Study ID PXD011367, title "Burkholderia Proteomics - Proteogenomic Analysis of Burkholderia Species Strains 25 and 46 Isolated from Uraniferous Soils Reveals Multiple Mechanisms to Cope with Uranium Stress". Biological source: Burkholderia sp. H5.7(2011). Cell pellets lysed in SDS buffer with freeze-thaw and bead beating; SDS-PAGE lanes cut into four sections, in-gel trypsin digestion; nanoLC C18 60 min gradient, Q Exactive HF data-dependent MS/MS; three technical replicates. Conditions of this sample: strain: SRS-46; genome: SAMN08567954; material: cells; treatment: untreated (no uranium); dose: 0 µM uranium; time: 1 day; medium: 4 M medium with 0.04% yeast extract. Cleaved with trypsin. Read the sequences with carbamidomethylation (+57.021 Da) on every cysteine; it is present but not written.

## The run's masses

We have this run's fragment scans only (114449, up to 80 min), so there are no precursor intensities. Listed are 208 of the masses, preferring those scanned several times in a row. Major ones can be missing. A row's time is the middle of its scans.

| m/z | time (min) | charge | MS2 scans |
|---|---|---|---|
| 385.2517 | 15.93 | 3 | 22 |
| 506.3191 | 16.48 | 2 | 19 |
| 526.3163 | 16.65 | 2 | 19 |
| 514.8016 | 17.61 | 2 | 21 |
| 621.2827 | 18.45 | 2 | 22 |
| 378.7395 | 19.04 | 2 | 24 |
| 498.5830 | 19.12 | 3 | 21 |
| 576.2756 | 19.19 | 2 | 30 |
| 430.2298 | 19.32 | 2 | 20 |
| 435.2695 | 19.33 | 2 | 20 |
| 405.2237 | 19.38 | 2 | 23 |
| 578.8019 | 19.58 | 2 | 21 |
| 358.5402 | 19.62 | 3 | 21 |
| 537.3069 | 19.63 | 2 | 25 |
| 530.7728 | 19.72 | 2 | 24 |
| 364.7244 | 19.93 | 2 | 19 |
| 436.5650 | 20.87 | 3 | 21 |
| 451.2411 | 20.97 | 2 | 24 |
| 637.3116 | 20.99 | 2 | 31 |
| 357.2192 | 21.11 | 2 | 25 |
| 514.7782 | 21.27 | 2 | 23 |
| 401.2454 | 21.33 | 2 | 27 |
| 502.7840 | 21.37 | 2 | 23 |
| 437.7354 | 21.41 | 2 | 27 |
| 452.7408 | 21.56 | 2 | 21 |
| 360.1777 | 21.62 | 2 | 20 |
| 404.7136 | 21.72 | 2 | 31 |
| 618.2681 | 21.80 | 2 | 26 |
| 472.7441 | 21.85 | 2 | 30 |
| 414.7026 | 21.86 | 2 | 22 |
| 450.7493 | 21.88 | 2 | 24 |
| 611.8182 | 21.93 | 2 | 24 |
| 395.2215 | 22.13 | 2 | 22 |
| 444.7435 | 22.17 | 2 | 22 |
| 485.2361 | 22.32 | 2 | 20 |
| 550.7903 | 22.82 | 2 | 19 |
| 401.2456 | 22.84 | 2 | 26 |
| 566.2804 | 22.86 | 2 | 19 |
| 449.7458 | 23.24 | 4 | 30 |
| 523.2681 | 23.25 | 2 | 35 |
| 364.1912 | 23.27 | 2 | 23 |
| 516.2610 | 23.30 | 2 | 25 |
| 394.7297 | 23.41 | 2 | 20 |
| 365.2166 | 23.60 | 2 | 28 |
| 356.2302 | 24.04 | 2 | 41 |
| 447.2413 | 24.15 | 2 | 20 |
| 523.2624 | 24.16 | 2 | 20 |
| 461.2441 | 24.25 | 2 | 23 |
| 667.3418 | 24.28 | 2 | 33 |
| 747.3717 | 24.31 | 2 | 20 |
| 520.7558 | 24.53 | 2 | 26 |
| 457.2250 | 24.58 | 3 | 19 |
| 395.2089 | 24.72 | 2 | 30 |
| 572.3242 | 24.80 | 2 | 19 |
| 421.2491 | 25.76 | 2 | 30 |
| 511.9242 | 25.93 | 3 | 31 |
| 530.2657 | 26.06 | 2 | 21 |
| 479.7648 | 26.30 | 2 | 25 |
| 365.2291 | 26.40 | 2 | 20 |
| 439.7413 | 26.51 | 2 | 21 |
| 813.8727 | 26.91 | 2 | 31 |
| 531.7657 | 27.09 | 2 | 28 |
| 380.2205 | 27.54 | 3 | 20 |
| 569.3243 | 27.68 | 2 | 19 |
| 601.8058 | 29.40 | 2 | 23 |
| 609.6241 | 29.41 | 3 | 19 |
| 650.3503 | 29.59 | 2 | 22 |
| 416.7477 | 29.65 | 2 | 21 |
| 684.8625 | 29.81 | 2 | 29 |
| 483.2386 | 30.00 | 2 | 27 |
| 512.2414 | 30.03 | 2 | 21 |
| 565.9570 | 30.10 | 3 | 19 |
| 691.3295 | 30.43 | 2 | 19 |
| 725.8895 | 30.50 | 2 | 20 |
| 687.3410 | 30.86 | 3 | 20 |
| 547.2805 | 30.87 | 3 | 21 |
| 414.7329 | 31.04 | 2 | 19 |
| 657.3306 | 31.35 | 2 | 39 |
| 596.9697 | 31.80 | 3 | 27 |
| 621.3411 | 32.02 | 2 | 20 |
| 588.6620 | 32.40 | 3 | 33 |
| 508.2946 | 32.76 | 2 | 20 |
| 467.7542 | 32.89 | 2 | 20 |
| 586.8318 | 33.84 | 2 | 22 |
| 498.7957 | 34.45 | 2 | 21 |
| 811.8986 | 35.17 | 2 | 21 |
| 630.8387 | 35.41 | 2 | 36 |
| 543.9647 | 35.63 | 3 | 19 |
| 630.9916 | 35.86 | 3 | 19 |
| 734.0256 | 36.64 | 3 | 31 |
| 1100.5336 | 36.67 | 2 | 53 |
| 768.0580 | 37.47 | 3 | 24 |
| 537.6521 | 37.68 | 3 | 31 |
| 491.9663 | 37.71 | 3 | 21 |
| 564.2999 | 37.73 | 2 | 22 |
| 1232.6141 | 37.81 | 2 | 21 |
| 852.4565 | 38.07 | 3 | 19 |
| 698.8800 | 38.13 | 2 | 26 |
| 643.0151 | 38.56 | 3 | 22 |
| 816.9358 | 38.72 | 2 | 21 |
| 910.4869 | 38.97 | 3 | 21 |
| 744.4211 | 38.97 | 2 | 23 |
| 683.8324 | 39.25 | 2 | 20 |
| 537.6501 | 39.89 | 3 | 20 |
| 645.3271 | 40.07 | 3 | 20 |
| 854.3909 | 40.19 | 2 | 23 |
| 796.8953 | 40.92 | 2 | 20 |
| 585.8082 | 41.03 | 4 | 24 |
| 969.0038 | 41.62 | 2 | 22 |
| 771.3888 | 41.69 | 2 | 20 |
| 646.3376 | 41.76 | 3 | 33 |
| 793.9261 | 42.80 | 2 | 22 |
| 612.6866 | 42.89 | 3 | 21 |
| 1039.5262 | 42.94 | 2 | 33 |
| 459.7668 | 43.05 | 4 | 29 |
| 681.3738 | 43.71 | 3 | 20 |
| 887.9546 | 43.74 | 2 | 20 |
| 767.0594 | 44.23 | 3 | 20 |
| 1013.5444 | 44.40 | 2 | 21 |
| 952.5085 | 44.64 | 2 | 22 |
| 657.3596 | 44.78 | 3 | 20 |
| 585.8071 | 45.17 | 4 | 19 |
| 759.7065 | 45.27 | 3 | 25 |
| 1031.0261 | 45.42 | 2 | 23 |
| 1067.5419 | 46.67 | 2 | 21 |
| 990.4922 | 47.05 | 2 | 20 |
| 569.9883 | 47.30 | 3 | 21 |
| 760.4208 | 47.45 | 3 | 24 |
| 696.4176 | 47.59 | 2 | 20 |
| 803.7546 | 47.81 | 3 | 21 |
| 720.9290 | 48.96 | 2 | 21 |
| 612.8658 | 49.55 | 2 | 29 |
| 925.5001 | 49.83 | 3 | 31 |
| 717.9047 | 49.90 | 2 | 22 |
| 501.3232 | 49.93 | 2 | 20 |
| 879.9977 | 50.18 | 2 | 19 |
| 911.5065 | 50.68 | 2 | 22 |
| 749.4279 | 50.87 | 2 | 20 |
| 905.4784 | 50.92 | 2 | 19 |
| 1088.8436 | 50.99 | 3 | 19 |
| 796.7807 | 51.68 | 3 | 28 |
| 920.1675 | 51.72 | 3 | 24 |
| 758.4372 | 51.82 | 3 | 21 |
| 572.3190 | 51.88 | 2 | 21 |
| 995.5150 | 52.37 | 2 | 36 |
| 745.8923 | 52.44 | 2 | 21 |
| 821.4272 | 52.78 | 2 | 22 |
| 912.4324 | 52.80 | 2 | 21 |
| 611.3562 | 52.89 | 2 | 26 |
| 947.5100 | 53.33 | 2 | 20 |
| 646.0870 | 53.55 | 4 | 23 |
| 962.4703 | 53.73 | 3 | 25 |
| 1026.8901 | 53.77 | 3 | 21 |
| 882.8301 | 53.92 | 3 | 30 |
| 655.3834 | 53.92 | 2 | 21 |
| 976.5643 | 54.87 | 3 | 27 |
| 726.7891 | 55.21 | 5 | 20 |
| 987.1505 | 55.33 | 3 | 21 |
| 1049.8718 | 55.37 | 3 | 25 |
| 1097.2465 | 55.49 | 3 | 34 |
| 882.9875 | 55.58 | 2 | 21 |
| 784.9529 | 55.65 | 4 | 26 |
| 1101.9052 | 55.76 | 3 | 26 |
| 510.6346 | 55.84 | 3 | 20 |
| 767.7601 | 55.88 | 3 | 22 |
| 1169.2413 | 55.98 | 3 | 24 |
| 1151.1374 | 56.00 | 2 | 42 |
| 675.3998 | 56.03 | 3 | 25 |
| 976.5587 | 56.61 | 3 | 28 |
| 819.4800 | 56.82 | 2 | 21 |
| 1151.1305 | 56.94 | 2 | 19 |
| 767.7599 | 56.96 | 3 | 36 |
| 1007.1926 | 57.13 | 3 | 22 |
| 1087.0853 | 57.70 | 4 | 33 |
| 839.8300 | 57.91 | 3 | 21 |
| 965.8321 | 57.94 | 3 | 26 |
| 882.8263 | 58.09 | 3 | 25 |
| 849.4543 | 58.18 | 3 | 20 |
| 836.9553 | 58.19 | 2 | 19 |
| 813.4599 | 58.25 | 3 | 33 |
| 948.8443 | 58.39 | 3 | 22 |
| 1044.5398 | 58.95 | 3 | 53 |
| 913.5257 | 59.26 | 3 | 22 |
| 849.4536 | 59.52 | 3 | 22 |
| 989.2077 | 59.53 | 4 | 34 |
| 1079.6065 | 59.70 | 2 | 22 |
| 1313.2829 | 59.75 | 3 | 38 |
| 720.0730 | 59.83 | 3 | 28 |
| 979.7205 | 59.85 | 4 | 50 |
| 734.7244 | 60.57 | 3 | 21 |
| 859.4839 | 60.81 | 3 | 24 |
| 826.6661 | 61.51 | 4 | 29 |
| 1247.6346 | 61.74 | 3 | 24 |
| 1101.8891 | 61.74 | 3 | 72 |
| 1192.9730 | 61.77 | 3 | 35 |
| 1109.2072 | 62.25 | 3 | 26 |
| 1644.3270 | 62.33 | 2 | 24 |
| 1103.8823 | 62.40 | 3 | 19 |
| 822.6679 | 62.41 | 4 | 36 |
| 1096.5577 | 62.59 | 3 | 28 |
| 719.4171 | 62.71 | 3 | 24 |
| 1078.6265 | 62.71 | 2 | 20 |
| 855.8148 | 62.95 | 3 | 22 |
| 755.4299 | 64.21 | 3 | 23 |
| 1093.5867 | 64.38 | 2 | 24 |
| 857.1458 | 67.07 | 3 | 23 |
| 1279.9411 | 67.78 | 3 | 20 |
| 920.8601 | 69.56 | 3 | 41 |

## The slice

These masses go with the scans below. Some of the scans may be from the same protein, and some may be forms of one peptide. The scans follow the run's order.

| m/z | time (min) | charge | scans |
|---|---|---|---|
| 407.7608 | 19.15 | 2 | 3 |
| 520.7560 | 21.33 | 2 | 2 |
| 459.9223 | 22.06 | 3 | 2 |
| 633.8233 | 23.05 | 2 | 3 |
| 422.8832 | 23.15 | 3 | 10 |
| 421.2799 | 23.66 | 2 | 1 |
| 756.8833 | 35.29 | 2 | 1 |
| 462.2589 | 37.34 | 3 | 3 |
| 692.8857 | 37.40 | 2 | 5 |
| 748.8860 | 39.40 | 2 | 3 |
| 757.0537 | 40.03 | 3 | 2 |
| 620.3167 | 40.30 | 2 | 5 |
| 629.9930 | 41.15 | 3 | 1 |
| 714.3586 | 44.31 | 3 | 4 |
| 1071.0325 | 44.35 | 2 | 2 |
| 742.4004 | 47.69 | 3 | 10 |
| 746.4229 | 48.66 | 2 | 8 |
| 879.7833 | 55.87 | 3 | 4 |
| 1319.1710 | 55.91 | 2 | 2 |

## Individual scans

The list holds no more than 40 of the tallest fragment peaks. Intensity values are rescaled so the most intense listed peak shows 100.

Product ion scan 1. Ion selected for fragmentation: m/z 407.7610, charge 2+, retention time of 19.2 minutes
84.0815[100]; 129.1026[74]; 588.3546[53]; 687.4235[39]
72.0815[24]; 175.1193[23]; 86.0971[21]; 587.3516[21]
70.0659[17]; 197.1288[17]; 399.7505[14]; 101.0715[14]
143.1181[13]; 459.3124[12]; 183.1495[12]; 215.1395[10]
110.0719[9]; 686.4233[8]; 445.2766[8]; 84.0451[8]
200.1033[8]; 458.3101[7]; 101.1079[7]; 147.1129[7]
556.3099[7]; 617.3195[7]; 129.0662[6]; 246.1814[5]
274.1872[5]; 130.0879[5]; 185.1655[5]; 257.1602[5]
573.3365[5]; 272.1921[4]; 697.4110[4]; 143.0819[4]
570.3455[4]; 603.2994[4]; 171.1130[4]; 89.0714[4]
Assignments: 175.12 is y1 +R; 274.19 is y2 +V; 458.31 is y4 +AI; 587.35 is y5 +E; 686.42 is y6 +V; 257.16 is y2-NH3; 101.11 is a1; 72.08 is imm(V); 84.05 is imm(E-H2O); 84.08 is imm(K-NH3); 86.10 is imm(L/I)
Top candidate: KVEAIVR
Match confidence: 99%

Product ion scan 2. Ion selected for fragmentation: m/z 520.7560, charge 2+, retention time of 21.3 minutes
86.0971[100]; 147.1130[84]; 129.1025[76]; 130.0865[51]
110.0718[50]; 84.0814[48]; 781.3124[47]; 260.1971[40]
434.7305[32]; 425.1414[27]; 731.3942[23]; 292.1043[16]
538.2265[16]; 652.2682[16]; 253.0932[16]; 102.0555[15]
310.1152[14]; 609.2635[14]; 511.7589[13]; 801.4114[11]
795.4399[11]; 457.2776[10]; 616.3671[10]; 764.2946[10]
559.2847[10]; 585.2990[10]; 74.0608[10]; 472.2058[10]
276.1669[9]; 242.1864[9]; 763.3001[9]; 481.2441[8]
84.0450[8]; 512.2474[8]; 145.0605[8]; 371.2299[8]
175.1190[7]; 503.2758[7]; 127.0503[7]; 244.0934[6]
Assignments: 147.11 is y1 +K; 260.20 is y2 +I; 616.37 is y5 +LNE; 731.39 is y6 +D; 434.73 is y7++ +H; 310.12 is b3 +GDH; 425.14 is b4 +D; 538.23 is b5 +L; 652.27 is b6 +N; 781.31 is b7 +E; 129.10 is y1-H2O; 130.09 is y1-NH3; 242.19 is y2-H2O; 371.23 is y3-H2O; 292.10 is b3-H2O; 763.30 is b7-H2O; 145.06 is a2; 244.09 is internal-NE; 253.09 is internal-DH; 472.21 is internal-DLNE; 84.05 is imm(E-H2O); 84.08 is imm(K-NH3); 86.10 is imm(L/I); 102.06 is imm(E); 110.07 is imm(H)
Top candidate: GDHDLNEIK
Match confidence: 99%

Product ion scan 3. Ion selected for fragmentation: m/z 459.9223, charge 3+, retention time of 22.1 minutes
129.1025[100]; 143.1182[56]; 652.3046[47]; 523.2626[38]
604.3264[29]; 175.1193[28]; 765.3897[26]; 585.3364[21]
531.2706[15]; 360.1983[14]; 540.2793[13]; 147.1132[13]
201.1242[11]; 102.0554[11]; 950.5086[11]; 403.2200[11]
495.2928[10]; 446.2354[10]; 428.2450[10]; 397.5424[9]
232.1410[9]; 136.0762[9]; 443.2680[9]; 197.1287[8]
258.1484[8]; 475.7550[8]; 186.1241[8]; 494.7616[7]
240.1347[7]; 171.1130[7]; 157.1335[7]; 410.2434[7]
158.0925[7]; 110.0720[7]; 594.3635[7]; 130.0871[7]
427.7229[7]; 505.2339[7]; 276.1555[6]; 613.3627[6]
Assignments: 175.12 is y1 +R; 232.14 is y2 +G; 360.20 is y3 +Q; 523.26 is y4 +Y; 652.30 is y5 +E; 765.39 is y6 +I; 950.51 is y8 +GK; 475.76 is y8++; 540.28 is y9++ +E; 604.33 is y10++ +K; 403.22 is y10+++; 171.11 is b2 +GL; 428.25 is b4 +KE; 613.36 is b6 +GK; 158.09 is y1-NH3; 531.27 is y9-H2O++; 410.24 is b4-H2O; 143.12 is a2; 186.12 is internal-GK; 102.06 is imm(E); 136.08 is imm(Y)
Top candidate: GLKEGKIEYQGR
Match confidence: 50%
Runners-up: GLKEGKLEYQGR [50%]
The I/L forms fit the peaks equally well.

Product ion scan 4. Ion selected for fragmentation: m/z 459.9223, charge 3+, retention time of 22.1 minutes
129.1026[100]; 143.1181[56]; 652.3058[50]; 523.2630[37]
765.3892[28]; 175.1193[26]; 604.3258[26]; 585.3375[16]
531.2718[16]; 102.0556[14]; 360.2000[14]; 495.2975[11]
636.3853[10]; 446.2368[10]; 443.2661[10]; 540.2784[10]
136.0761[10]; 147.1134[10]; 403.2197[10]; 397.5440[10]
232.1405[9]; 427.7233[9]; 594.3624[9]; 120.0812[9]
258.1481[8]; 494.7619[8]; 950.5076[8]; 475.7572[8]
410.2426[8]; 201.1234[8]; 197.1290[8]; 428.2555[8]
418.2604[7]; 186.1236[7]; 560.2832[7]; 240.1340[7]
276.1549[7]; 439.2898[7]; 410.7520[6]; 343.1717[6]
Assignments: 175.12 is y1 +R; 232.14 is y2 +G; 360.20 is y3 +Q; 523.26 is y4 +Y; 652.31 is y5 +E; 765.39 is y6 +I; 950.51 is y8 +GK; 475.76 is y8++; 540.28 is y9++ +E; 604.33 is y10++ +K; 403.22 is y10+++; 428.26 is b4; 343.17 is y3-NH3; 531.27 is y9-H2O++; 410.24 is b4-H2O; 143.12 is a2; 186.12 is internal-GK; 102.06 is imm(E); 136.08 is imm(Y)
Top candidate: GLKEGKIEYQGR
Match confidence: 50%
Runners-up: GLKEGKLEYQGR [50%]
The I/L forms fit the peaks equally well.

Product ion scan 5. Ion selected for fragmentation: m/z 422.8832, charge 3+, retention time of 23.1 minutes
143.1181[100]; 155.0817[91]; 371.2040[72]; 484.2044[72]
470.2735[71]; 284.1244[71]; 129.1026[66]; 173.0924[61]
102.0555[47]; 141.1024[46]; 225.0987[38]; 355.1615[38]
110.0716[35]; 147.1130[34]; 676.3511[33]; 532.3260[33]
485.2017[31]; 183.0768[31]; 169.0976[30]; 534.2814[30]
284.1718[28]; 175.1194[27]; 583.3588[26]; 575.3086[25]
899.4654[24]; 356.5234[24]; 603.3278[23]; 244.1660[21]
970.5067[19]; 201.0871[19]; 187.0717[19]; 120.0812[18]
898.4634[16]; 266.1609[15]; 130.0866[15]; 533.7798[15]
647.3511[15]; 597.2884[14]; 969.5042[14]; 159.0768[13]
Assignments: 147.11 is y1 +K; 284.17 is y2 +H; 371.20 is y3 +S; 470.27 is y4 +V; 583.36 is y5 +I; 898.46 is y8 +DAE; 969.50 is y9 +A; 533.78 is y10++ +P; 201.09 is b2 +EA; 484.20 is b5 +PAD; 129.10 is y1-H2O; 130.09 is y1-NH3; 266.16 is y2-H2O; 183.08 is b2-H2O; 102.06 is a1; 173.09 is a2; 284.12 is internal-PAD; 355.16 is internal-APAD; 597.29 is internal-PADAEI; 110.07 is imm(H)
Top candidate: EAPADAEIVSHK
Match confidence: 99%

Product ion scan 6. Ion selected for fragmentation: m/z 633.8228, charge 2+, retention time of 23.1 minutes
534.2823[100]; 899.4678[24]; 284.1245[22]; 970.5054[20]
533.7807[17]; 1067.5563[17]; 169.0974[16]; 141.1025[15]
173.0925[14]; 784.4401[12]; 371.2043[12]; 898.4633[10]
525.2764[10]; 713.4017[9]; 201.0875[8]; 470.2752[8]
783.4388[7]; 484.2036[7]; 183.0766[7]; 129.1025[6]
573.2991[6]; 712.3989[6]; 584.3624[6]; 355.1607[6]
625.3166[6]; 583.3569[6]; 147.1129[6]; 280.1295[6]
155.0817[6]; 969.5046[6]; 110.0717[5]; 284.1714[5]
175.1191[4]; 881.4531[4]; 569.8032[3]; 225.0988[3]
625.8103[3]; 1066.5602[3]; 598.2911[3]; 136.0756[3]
Same neutral mass as scan 5, in a different charge state and at about the same time. The peaks in common include that scan's y1, y2, y3, y4, y5, y8, y9 and y10++.
Assignments: 147.11 is y1 +K; 284.17 is y2 +H; 371.20 is y3 +S; 470.28 is y4 +V; 583.36 is y5 +I; 712.40 is y6 +E; 783.44 is y7 +A; 898.46 is y8 +D; 969.50 is y9 +A; 1066.56 is y10 +P; 533.78 is y10++; 201.09 is b2 +EA; 484.20 is b5 +PAD; 129.10 is y1-H2O; 183.08 is b2-H2O; 280.13 is b3-H2O; 173.09 is a2; 284.12 is internal-PAD; 355.16 is internal-APAD; 110.07 is imm(H)
Top candidate: EAPADAEIVSHK
Match confidence: 99%

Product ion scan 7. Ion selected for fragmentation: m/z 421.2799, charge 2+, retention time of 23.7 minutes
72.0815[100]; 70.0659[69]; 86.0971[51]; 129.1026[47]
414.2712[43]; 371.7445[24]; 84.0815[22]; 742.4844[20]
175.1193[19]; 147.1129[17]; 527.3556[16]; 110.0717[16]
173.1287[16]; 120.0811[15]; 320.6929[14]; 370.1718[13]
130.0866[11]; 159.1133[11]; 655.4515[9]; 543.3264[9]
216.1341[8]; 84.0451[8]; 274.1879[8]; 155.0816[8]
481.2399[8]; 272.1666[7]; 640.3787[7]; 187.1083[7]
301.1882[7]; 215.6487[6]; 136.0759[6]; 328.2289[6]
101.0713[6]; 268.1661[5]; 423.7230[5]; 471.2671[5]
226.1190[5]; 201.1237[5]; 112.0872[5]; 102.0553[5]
Assignments: 147.11 is y1 +K; 414.27 is y4 +PGL; 527.36 is y5 +L; 655.45 is y6 +K; 328.23 is y6++; 742.48 is y7 +S; 371.74 is y7++; 187.11 is b2 +VS; 129.10 is y1-H2O; 130.09 is y1-NH3; 159.11 is a2; 155.08 is internal-PG; 216.13 is internal-SK; 268.17 is internal-LPG; 70.07 is imm(P); 72.08 is imm(V); 84.08 is imm(K-NH3); 86.10 is imm(L/I)
Top candidate: VSKLPGLK
Match confidence: 99%

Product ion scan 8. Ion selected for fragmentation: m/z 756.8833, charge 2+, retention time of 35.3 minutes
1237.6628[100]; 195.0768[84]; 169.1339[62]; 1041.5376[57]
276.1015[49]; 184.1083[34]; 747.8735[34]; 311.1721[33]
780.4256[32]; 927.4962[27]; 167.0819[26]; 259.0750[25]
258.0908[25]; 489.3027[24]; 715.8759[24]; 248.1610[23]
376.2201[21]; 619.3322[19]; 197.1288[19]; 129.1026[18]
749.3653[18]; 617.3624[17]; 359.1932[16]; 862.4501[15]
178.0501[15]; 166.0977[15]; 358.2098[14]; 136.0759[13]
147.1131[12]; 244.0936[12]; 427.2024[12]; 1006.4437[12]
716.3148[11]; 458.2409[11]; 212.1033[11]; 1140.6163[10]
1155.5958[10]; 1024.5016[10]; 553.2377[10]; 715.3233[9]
Assignments: 147.11 is y1 +K; 248.16 is y2 +T; 376.22 is y3 +Q; 489.30 is y4 +I; 617.36 is y5 +Q; 780.43 is y6 +Y; 927.50 is y7 +F; 1041.54 is y8 +N; 1140.62 is y9 +V; 1237.66 is y10 +P; 619.33 is y10++; 276.10 is b2 +QM[Oxidation]; 129.10 is y1-H2O; 358.21 is y3-H2O; 359.19 is y3-NH3; 212.10 is b2-CH4SO; 258.09 is b2-H2O; 259.08 is b2-NH3; 715.32 is b6-H2O; 716.31 is b6-NH3; 1006.44 is b8-H2O; 747.87 is parent-H2O++; 169.13 is internal-PV-CO; 197.13 is internal-PV; 311.17 is internal-PVN; 458.24 is internal-PVNF; 553.24 is internal-NFYQ; 749.37 is internal-PVNFYQ; 136.08 is imm(Y)
Top candidate: QM[Oxidation]PVNFYQIQTK
Match confidence: 99%

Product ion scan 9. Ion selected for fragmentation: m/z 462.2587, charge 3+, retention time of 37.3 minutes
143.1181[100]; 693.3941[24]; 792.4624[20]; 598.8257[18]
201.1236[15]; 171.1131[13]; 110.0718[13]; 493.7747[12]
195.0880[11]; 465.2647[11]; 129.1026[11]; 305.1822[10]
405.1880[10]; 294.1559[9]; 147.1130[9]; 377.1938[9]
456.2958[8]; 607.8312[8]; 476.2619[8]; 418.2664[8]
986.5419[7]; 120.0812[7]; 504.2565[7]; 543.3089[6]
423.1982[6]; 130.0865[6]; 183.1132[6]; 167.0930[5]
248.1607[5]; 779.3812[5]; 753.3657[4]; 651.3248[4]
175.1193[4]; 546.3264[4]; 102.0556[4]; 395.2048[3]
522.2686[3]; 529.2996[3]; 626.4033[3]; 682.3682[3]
Assignments: 147.11 is y1 +K; 248.16 is y2 +T; 305.18 is y3 +G; 418.27 is y4 +L; 546.33 is y5 +Q; 693.39 is y6 +F; 792.46 is y7 +V; 465.26 is y8++ +H; 986.54 is y9 +G; 493.77 is y9++; 543.31 is y10++ +V; 607.83 is y11++ +E; 171.11 is b2 +GI; 129.10 is y1-H2O; 130.09 is y1-NH3; 201.12 is y4-NH3++; 529.30 is y5-NH3; 598.83 is y11-H2O++; 143.12 is a2; 167.09 is internal-GH-CO; 195.09 is internal-GH; 294.16 is internal-VGH; 423.20 is internal-EVGH; 102.06 is imm(E); 110.07 is imm(H); 120.08 is imm(F)
Top candidate: GIEVGHVFQLGTK
Match confidence: 99%

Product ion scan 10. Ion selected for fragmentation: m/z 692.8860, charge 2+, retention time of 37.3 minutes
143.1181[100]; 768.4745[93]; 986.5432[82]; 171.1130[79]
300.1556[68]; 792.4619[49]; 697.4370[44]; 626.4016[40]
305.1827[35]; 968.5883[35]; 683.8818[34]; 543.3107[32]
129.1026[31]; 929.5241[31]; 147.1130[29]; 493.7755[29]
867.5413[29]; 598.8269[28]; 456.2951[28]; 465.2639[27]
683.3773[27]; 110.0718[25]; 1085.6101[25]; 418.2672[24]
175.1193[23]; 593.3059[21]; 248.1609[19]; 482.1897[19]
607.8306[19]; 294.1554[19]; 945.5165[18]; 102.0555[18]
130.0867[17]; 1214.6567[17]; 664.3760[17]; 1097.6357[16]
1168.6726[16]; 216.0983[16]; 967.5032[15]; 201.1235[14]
The same neutral mass as scan 9, at another charge and at about the same time. Shared peaks include that scan's y3, y4, y7, y8++, y9, y9++, y10++ and y11++.
Assignments: 147.11 is y1 +K; 248.16 is y2 +T; 305.18 is y3 +G; 418.27 is y4 +L; 792.46 is y7 +VFQ; 929.52 is y8 +H; 465.26 is y8++; 986.54 is y9 +G; 493.78 is y9++; 1085.61 is y10 +V; 543.31 is y10++; 1214.66 is y11 +E; 607.83 is y11++; 664.38 is y12++ +I; 171.11 is b2 +GI; 300.16 is b3 +E; 593.31 is b6 +VGH; 967.50 is b9 +VFQ; 129.10 is y1-H2O; 130.09 is y1-NH3; 598.83 is y11-H2O++; 143.12 is a2; 683.88 is parent-H2O++; 294.16 is internal-VGH; 102.06 is imm(E); 110.07 is imm(H)
Top candidate: GIEVGHVFQLGTK
Match confidence: 99%

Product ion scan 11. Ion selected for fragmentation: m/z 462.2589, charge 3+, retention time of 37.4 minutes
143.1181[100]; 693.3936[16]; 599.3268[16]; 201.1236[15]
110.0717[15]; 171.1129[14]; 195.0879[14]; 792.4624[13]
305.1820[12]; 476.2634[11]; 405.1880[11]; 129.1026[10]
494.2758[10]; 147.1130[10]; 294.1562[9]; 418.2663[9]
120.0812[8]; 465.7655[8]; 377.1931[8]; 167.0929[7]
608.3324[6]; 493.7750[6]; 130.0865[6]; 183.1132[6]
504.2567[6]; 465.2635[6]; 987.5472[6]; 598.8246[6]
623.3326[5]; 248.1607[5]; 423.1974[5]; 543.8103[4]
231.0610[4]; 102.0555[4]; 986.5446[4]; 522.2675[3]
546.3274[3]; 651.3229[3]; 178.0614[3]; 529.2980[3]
The same precursor as scan 9 and at about the same time. Recurring here: scan 9's y3, y4, y5, y6, y7, y8++, y9 and y9++.
Assignments: 147.11 is y1 +K; 248.16 is y2 +T; 305.18 is y3 +G; 418.27 is y4 +L; 546.33 is y5 +Q; 693.39 is y6 +F; 792.46 is y7 +V; 465.26 is y8++ +H; 986.54 is y9 +G; 493.78 is y9++; 171.11 is b2 +GI; 129.10 is y1-H2O; 130.09 is y1-NH3; 201.12 is y4-NH3++; 529.30 is y5-NH3; 598.82 is y11-H2O++; 143.12 is a2; 167.09 is internal-GH-CO; 195.09 is internal-GH; 294.16 is internal-VGH; 423.20 is internal-EVGH; 102.06 is imm(E); 110.07 is imm(H); 120.08 is imm(F)
Top candidate: GIEVGHVFQLGTK
Match confidence: 99%

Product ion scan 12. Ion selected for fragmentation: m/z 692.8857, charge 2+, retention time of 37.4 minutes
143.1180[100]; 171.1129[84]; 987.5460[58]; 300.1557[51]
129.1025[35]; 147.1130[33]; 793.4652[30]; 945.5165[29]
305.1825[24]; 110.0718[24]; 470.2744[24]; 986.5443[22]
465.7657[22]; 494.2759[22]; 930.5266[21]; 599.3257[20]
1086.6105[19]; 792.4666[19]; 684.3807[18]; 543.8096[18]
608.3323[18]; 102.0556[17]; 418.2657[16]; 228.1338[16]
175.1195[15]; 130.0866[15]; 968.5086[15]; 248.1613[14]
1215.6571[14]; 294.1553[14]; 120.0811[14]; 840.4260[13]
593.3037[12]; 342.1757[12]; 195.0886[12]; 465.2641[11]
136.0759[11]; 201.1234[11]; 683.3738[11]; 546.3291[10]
The same precursor as scan 10 and at about the same time. Recurring here: scan 10's b6, y1, y2, y3, y4, y7, y8++ and y9.
Assignments: 147.11 is y1 +K; 248.16 is y2 +T; 305.18 is y3 +G; 418.27 is y4 +L; 546.33 is y5 +Q; 792.47 is y7 +VF; 465.26 is y8++ +H; 986.54 is y9 +G; 171.11 is b2 +GI; 300.16 is b3 +E; 593.30 is b6 +VGH; 129.10 is y1-H2O; 130.09 is y1-NH3; 143.12 is a2; 195.09 is internal-GH; 294.16 is internal-VGH; 102.06 is imm(E); 110.07 is imm(H); 120.08 is imm(F)
Top candidate: GIEVGHVFQLGTK
Match confidence: 99%

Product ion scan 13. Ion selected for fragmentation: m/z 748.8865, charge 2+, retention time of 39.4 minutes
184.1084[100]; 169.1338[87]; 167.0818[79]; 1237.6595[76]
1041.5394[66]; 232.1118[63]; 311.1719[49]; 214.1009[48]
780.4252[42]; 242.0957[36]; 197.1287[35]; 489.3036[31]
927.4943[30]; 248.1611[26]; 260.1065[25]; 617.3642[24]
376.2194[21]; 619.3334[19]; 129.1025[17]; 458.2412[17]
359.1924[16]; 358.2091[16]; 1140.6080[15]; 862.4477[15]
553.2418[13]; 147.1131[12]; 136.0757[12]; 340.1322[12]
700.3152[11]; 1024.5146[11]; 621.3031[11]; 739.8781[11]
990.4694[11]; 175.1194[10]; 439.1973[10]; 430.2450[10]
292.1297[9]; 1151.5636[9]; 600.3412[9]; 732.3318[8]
Relative to scan 8, this peptide measures about 15.99 Da lighter. Shared peaks include scan 8's y4, y5, y6, y7, y8, y9, y10 and y10++. Shifted by that mass: scan 8's b2 to 260.11.
Assignments: 147.11 is y1 +K; 248.16 is y2 +T; 376.22 is y3 +Q; 489.30 is y4 +I; 617.36 is y5 +Q; 780.43 is y6 +Y; 927.49 is y7 +F; 1041.54 is y8 +N; 1140.61 is y9 +V; 1237.66 is y10 +P; 619.33 is y10++; 260.11 is b2 +QM; 129.10 is y1-H2O; 358.21 is y3-H2O; 359.19 is y3-NH3; 600.34 is y5-NH3; 1024.51 is y8-NH3; 242.10 is b2-H2O; 340.13 is b3-NH3; 439.20 is b4-NH3; 553.24 is b5-NH3; 700.32 is b6-NH3; 232.11 is a2; 739.88 is parent-H2O++; 169.13 is internal-PV-CO; 197.13 is internal-PV; 292.13 is internal-YQ; 311.17 is internal-PVN; 458.24 is internal-PVNF; 621.30 is internal-PVNFY; 136.08 is imm(Y)
Top candidate: QMPVNFYQIQTK
Match confidence: 99%

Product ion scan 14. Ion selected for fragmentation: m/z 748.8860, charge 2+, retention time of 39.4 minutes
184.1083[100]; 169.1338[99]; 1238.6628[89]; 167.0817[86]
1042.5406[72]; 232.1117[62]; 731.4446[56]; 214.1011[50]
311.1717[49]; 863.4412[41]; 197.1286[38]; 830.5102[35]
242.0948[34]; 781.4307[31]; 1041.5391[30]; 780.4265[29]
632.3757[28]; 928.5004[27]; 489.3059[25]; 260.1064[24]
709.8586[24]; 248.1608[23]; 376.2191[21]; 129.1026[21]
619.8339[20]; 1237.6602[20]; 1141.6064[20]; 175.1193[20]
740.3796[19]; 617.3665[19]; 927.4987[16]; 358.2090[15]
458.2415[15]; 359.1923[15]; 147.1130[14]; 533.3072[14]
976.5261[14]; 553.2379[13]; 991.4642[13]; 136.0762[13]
Same precursor as scan 13 and at about the same time. Shared peaks include scan 13's y2, y3, y4, y5, y6, y7, y8 and y10.
Assignments: 147.11 is y1 +K; 248.16 is y2 +T; 376.22 is y3 +Q; 489.31 is y4 +I; 617.37 is y5 +Q; 780.43 is y6 +Y; 927.50 is y7 +F; 1041.54 is y8 +N; 1237.66 is y10 +PV; 260.11 is b2 +QM; 129.10 is y1-H2O; 358.21 is y3-H2O; 359.19 is y3-NH3; 242.09 is b2-H2O; 232.11 is a2; 311.17 is internal-PVN; 458.24 is internal-PVNF; 553.24 is internal-NFYQ; 136.08 is imm(Y)
Top candidate: QMPVNFYQIQTK
Match confidence: 99%

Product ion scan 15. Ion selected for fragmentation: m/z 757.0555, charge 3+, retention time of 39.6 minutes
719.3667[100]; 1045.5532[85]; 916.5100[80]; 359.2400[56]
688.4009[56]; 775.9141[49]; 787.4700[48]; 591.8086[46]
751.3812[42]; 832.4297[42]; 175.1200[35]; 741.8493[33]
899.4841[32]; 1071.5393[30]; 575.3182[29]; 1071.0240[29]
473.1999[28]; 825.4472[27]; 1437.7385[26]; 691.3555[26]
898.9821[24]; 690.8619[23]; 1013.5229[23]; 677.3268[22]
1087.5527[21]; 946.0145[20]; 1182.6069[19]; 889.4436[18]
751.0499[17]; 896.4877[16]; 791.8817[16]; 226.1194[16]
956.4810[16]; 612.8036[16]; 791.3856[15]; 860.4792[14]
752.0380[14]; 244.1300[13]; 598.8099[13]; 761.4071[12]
Assignments: 175.12 is y1 +R; 359.24 is y3 +IA; 575.32 is y5 +TD; 688.40 is y6 +I; 787.47 is y7 +V; 916.51 is y8 +E; 1045.55 is y9 +E; 1182.61 is y10 +H; 591.81 is y10++; 690.86 is y12++ +PT; 1437.74 is y13 +G; 719.37 is y13++; 775.91 is y14++ +I; 825.45 is y15++ +V; 898.98 is y16++ +F; 1013.52 is y18++ +ND; 1071.02 is y19++ +D; 244.13 is b2 +KD; 473.20 is b4 +ND; 832.43 is b7 +FVI; 889.44 is b8 +G; 1087.55 is b10 +PT; 612.80 is b11++ +H; 677.33 is b12++ +E; 741.85 is b13++ +E; 791.39 is b14++ +V; 899.48 is y8-NH3; 226.12 is b2-H2O; 751.05 is parent-H2O+++; 751.38 is parent-NH3+++; 791.88 is b14++ isotope
Top candidate: KDNDFVIGPTHEEVITDIAR
Match confidence: 99%

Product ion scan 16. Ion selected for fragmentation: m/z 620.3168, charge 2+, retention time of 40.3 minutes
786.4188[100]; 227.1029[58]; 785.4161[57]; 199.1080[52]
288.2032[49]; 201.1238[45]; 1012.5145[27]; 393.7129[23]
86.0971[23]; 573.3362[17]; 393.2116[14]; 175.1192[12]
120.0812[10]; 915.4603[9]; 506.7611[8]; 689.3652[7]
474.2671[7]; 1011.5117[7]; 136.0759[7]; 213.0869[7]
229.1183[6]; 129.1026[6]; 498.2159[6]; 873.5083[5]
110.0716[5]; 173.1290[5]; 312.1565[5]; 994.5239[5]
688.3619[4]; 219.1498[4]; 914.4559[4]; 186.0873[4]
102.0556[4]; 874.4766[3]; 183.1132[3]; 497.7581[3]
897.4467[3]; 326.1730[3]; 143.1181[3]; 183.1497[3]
Assignments: 175.12 is y1 +R; 474.27 is y4 +AD[Methyl]V; 573.34 is y5 +V; 688.36 is y6 +D; 785.42 is y7 +P; 393.21 is y7++; 914.46 is y8 +E; 1011.51 is y9 +P; 229.12 is b2 +DL; 326.17 is b3 +P; 201.12 is a2; 312.16 is internal-PDV; 86.10 is imm(L/I); 102.06 is imm(E)
Top candidate: DLPEPDVAD[Methyl]VR
Match confidence: 65%
Runners-up: DLPEPDVADVR[Methyl] [15%]; another sequence or form [20%]
The peaks do not settle the modification site.

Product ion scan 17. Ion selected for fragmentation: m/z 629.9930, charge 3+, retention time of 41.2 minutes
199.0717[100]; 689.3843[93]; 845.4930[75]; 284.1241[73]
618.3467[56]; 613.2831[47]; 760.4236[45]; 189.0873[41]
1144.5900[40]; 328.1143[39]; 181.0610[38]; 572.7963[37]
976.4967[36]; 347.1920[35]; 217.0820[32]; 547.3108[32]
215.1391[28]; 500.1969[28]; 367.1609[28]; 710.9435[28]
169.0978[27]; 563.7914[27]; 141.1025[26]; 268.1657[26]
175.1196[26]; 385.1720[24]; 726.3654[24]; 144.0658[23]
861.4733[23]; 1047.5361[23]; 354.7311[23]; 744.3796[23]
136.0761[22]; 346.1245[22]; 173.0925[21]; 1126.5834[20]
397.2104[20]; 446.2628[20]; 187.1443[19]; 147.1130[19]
Assignments: 147.11 is y1 +K; 347.19 is y3 +AE; 446.26 is y4 +V; 547.31 is y5 +T; 618.35 is y6 +A; 689.38 is y7 +A; 760.42 is y8 +A; 861.47 is y9 +T; 976.50 is y10 +D; 1047.54 is y11 +A; 1144.59 is y12 +P; 572.80 is y12++; 217.08 is b2 +DT; 346.12 is b3 +E; 744.38 is b7; 1126.58 is y12-H2O; 563.79 is y12-H2O++; 199.07 is b2-H2O; 328.11 is b3-H2O; 500.20 is b5-H2O; 613.28 is b6-H2O; 726.37 is b7-H2O; 189.09 is a2; 141.10 is internal-PA-CO; 169.10 is internal-PA; 173.09 is internal-AT; 187.14 is internal-TL-CO; 215.14 is internal-TL; 284.12 is internal-PAD; 385.17 is internal-PADT; 397.21 is internal-LPAD
Top candidate: DTEATLLPADTAAATVAEK
Match confidence: 99%

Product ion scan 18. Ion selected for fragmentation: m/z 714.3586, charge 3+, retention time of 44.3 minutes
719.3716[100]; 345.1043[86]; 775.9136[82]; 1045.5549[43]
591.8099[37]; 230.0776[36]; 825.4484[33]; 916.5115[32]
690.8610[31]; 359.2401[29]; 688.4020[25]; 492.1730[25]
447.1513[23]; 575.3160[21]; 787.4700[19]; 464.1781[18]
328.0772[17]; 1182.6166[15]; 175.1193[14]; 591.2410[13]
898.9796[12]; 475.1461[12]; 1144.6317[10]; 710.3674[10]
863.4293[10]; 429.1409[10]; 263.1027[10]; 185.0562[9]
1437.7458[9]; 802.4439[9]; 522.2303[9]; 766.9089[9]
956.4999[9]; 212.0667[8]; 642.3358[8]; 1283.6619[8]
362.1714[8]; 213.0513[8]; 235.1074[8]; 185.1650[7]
Compared with scan 15, this peptide measures about 128.09 Da lighter. Recurring here: scan 15's y10, y10++, y12++, y13, y13++, y14++, y15++ and y16++. Moved by the same mass: scan 15's b4 to 345.10 (b3 here).
Assignments: 175.12 is y1 +R; 359.24 is y3 +IA; 575.32 is y5 +TD; 688.40 is y6 +I; 787.47 is y7 +V; 916.51 is y8 +E; 1045.55 is y9 +E; 1182.62 is y10 +H; 591.81 is y10++; 1283.66 is y11 +T; 642.34 is y11++; 690.86 is y12++ +P; 1437.75 is y13 +G; 719.37 is y13++; 775.91 is y14++ +I; 825.45 is y15++ +V; 898.98 is y16++ +F; 956.50 is y17++ +D; 230.08 is b2 +DN; 345.10 is b3 +D; 492.17 is b4 +F; 591.24 is b5 +V; 710.37 is y13-H2O++; 766.91 is y14-H2O++; 212.07 is b2-H2O; 213.05 is b2-NH3; 328.08 is b3-NH3; 475.15 is b4-NH3; 464.18 is a4; 235.11 is internal-DF-CO; 263.10 is internal-DF; 362.17 is internal-DFV
Top candidate: DNDFVIGPTHEEVITDIAR
Match confidence: 99%

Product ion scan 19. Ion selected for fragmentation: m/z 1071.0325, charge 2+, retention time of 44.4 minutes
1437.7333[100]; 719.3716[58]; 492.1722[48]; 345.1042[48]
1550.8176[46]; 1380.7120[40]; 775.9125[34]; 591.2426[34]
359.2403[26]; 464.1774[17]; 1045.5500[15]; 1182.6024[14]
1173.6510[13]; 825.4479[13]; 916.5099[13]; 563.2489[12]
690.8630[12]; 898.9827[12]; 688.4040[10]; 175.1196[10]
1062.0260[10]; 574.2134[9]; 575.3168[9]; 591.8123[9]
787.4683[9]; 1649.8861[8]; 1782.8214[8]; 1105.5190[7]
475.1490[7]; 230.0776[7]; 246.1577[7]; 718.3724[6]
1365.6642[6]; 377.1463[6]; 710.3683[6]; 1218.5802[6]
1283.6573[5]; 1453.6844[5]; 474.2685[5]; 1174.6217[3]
The same neutral mass as scan 18, in a different charge state and at about the same time. The peaks in common include that scan's y10++, y11, y12++, y13, y13++, y14++, y15++ and y16++.
Assignments: 175.12 is y1 +R; 246.16 is y2 +A; 359.24 is y3 +I; 474.27 is y4 +D; 575.32 is y5 +T; 688.40 is y6 +I; 787.47 is y7 +V; 916.51 is y8 +E; 1045.55 is y9 +E; 1182.60 is y10 +H; 591.81 is y10++; 1283.66 is y11 +T; 1380.71 is y12 +P; 690.86 is y12++; 1437.73 is y13 +G; 719.37 is y13++; 1550.82 is y14 +I; 775.91 is y14++; 1649.89 is y15 +V; 825.45 is y15++; 898.98 is y16++ +F; 230.08 is b2 +DN; 345.10 is b3 +D; 492.17 is b4 +F; 591.24 is b5 +V; 1782.82 is b16; 710.37 is y13-H2O++; 475.15 is b4-NH3; 574.21 is b5-NH3; 464.18 is a4; 563.25 is a5; 1062.03 is parent-H2O++; 377.15 is internal-NDF
Top candidate: DNDFVIGPTHEEVITDIAR
Match confidence: 99%

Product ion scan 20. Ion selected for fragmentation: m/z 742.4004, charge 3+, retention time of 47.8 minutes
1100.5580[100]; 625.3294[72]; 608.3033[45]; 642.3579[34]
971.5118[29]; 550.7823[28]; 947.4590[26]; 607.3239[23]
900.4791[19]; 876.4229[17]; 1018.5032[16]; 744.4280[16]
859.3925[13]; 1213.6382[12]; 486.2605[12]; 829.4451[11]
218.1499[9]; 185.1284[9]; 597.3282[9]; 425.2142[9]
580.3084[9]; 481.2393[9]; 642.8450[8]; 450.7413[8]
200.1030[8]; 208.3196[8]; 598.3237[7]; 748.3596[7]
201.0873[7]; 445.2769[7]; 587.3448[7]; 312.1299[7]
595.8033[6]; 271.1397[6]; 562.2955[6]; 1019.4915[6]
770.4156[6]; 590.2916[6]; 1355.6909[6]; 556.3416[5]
Assignments: no assignments
Top candidate: no peptide assigned

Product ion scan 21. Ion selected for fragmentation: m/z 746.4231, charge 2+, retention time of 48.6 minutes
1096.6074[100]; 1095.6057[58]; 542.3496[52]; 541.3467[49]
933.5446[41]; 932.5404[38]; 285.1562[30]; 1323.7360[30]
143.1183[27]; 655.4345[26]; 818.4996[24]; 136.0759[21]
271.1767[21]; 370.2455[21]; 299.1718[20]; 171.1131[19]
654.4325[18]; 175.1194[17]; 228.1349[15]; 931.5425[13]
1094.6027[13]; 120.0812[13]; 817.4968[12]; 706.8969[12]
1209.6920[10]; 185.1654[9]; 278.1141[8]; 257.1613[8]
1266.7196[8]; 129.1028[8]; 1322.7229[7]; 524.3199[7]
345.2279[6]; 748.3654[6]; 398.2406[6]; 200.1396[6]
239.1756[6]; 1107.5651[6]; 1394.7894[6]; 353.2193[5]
Assignments: 175.12 is y1 +R; 345.23 is y3 +GL; 541.35 is y5 +PV; 654.43 is y6 +L; 817.50 is y7 +Y; 931.54 is y8 +N; 1094.60 is y9 +Y; 171.11 is b2 +VA; 228.13 is b3 +G; 285.16 is b4 +G; 398.24 is b5 +I; 271.18 is y2-NH3; 524.32 is y5-NH3; 143.12 is a2; 200.14 is a3; 257.16 is a4; 370.25 is a5; 299.17 is internal-AGGI; 136.08 is imm(Y)
Top candidate: VAGGIYNYLPVGLR
Match confidence: 99%

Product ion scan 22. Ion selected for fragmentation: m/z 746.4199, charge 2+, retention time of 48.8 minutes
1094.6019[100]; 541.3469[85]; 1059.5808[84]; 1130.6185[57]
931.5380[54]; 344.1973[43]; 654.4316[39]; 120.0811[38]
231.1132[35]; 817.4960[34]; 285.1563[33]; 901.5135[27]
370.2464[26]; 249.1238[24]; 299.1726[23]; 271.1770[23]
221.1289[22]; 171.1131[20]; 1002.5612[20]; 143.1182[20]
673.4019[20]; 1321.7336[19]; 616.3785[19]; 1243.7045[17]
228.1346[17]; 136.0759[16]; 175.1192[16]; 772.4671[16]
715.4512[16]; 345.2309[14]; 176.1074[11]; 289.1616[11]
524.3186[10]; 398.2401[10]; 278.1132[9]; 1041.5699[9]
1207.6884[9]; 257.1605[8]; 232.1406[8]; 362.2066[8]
Same precursor as scan 21 and at about the same time. Recurring here: scan 21's b4, b5, y1, y5, y6, y7, y8 and y9.
Assignments: 175.12 is y1 +R; 541.35 is y5; 654.43 is y6 +L; 817.50 is y7 +Y; 931.54 is y8 +N; 1094.60 is y9 +Y; 1207.69 is y10 +I; 1321.73 is y12 +GG; 171.11 is b2 +VA; 228.13 is b3 +G; 285.16 is b4 +G; 398.24 is b5 +I; 271.18 is y2-NH3; 524.32 is y5-NH3; 143.12 is a2; 257.16 is a4; 370.25 is a5; 278.11 is internal-YN; 299.17 is internal-AGGI; 136.08 is imm(Y)
Top candidate: VAGGIYNYLPVGLR
Match confidence: 99%

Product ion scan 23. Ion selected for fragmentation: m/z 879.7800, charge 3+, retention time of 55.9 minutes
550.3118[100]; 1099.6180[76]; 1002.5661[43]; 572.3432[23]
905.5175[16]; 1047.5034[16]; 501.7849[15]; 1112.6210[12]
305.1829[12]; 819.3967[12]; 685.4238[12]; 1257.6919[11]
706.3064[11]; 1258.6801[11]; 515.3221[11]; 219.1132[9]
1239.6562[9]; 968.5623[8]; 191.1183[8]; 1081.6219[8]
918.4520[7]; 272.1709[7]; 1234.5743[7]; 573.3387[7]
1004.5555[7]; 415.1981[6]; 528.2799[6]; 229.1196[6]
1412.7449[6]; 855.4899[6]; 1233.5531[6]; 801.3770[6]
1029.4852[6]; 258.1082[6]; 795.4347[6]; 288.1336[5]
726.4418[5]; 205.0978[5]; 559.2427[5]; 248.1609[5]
Assignments: 248.16 is y2 +TK; 305.18 is y3 +G; 515.32 is y5 +PI; 572.34 is y6 +G; 685.42 is y7 +L; 905.52 is y9 +GY; 1002.57 is y10 +P; 501.78 is y10++; 1099.62 is y11 +P; 550.31 is y11++; 1257.69 is y13 +GT; 219.11 is b2 +FA; 706.31 is b6; 819.40 is b7 +I; 918.45 is b8 +V; 1047.50 is b9 +E; 801.38 is b7-H2O; 1029.49 is b9-H2O; 191.12 is a2; 205.10 is internal-FG; 229.12 is internal-VE; 258.11 is internal-EQ; 415.20 is internal-VEW; 528.28 is internal-IVEW
Top candidate: FATEQEIVEWFGTPPGYLGPIGTK
Match confidence: 99%

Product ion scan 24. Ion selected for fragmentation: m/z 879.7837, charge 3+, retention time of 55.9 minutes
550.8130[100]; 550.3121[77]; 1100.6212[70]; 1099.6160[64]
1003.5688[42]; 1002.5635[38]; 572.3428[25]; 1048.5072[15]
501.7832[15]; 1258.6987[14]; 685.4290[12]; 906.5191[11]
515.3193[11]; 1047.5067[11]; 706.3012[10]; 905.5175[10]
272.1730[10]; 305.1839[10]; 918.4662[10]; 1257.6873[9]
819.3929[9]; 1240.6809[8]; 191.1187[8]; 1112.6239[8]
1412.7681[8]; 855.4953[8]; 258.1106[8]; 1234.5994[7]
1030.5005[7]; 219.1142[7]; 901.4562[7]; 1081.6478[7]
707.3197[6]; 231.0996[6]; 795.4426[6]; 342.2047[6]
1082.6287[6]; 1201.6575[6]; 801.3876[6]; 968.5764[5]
The same precursor as scan 23 and at about the same time. Shared peaks include that scan's y6, y7, y9, y10, y10++, y11, y11++ and y13.
Assignments: 305.18 is y3 +GTK; 515.32 is y5 +PI; 572.34 is y6 +G; 685.43 is y7 +L; 905.52 is y9 +GY; 1002.56 is y10 +P; 501.78 is y10++; 1099.62 is y11 +P; 550.31 is y11++; 1257.69 is y13 +GT; 219.11 is b2 +FA; 706.30 is b6; 819.39 is b7 +I; 918.47 is b8 +V; 1047.51 is b9 +E; 1240.68 is y13-NH3; 901.46 is y17-NH3++; 801.39 is b7-H2O; 191.12 is a2; 231.10 is internal-TE; 258.11 is internal-EQ; 342.20 is internal-EIV; 550.81 is y11++ isotope; 906.52 is y9 isotope; 1003.57 is y10 isotope; 1100.62 is y11 isotope
Top candidate: FATEQEIVEWFGTPPGYLGPIGTK
Match confidence: 99%

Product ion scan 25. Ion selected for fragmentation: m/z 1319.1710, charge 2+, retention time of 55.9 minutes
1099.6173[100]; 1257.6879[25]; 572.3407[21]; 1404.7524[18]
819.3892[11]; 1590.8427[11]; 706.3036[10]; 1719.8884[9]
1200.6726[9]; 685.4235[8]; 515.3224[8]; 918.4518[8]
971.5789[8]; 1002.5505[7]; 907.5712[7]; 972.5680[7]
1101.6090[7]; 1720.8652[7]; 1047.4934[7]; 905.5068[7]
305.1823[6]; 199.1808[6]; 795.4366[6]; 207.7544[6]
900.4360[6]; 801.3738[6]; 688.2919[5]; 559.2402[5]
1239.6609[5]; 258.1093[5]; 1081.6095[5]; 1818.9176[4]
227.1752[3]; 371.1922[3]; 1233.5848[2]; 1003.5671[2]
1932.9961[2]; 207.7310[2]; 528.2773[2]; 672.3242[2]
Same neutral mass as scan 24, in a different charge state and at about the same time. Shared peaks include that scan's y3, y5, y6, y7, y9, y10, y11 and y13.
Assignments: 305.18 is y3 +GTK; 515.32 is y5 +PI; 572.34 is y6 +G; 685.42 is y7 +L; 905.51 is y9 +GY; 1002.55 is y10 +P; 1099.62 is y11 +P; 1200.67 is y12 +T; 1257.69 is y13 +G; 1404.75 is y14 +F; 1590.84 is y15 +W; 1719.89 is y16 +E; 1818.92 is y17 +V; 706.30 is b6; 819.39 is b7 +I; 918.45 is b8 +V; 1047.49 is b9 +E; 1233.58 is b10 +W; 1081.61 is y11-H2O; 1239.66 is y13-H2O; 559.24 is b5-H2O; 688.29 is b6-H2O; 801.37 is b7-H2O; 900.44 is b8-H2O; 258.11 is internal-EQ; 371.19 is internal-QEI
Top candidate: FATEQEIVEWFGTPPGYLGPIGTK
Match confidence: 99%

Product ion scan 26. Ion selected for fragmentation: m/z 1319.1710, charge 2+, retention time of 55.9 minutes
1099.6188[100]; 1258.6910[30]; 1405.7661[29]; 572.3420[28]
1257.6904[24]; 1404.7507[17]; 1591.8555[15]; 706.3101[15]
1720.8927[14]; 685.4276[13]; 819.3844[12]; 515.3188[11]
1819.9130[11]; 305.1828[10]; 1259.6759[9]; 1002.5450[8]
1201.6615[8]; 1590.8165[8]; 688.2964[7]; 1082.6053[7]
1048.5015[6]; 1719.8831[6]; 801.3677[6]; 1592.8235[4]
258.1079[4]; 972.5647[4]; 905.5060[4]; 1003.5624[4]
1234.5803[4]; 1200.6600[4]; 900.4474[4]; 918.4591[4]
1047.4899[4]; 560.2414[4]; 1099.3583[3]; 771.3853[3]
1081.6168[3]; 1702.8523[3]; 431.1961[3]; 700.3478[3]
Same precursor as scan 25 and at about the same time. Recurring here: scan 25's y9, y10, y11, y12, y13, y14, y15 and y16.
Assignments: 305.18 is y3 +GTK; 515.32 is y5 +PI; 572.34 is y6 +G; 685.43 is y7 +L; 905.51 is y9 +GY; 1002.55 is y10 +P; 1099.62 is y11 +P; 1200.66 is y12 +T; 1257.69 is y13 +G; 1404.75 is y14 +F; 1590.82 is y15 +W; 1719.88 is y16 +E; 706.31 is b6; 819.38 is b7 +I; 918.46 is b8 +V; 1047.49 is b9 +E; 1081.62 is y11-H2O; 1082.61 is y11-NH3; 1702.85 is y16-NH3; 431.20 is b4-H2O; 560.24 is b5-NH3; 688.30 is b6-H2O; 801.37 is b7-H2O; 900.45 is b8-H2O; 258.11 is internal-EQ; 1258.69 is y13 isotope; 1405.77 is y14 isotope
Top candidate: FATEQEIVEWFGTPPGYLGPIGTK
Match confidence: 99%

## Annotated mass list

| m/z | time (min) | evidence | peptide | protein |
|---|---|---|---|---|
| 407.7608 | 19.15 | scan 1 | KVEAIVR | proS |
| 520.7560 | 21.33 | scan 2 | GDHDLNEIK | proS |
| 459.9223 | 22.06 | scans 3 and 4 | GLKEGKIEYQGR (I or L uncertain) | proS |
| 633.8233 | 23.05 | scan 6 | EAPADAEIVSHK | proS |
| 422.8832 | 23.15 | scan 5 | EAPADAEIVSHK | proS |
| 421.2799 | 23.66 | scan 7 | VSKLPGLK | proS |
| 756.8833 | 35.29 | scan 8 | QM[Oxidation]PVNFYQIQTK | proS |
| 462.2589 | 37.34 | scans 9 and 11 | GIEVGHVFQLGTK | proS |
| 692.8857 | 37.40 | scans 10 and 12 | GIEVGHVFQLGTK | proS |
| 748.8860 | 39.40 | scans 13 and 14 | QMPVNFYQIQTK | proS |
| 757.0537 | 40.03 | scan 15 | KDNDFVIGPTHEEVITDIAR | proS |
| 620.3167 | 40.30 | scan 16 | DLPEPDVAD[Methyl]VR (uncertain) | proS, if the peptide is right |
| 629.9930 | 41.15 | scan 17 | DTEATLLPADTAAATVAEK | a variant or close relative of proS |
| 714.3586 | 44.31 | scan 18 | DNDFVIGPTHEEVITDIAR | proS |
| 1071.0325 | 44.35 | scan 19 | DNDFVIGPTHEEVITDIAR | proS |
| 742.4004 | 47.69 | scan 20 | unlabelled | - |
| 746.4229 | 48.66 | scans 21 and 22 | VAGGIYNYLPVGLR | proS |
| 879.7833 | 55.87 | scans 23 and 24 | FATEQEIVEWFGTPPGYLGPIGTK | a variant or close relative of proS |
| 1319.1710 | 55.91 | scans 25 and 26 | FATEQEIVEWFGTPPGYLGPIGTK | a variant or close relative of proS |

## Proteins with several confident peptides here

- Scans 1, 2, 3, 4, 5, 6, 7, 8, 9, 10, 11, 12, 13, 14, 15, 17, 18, 19, 21, 22, 23, 24, 25 and 26: 12 peptides of Proline--tRNA ligase (proS, A0A0J5WG24, Burkholderia cepacia) or of its close relatives. Scan 16 may belong here too.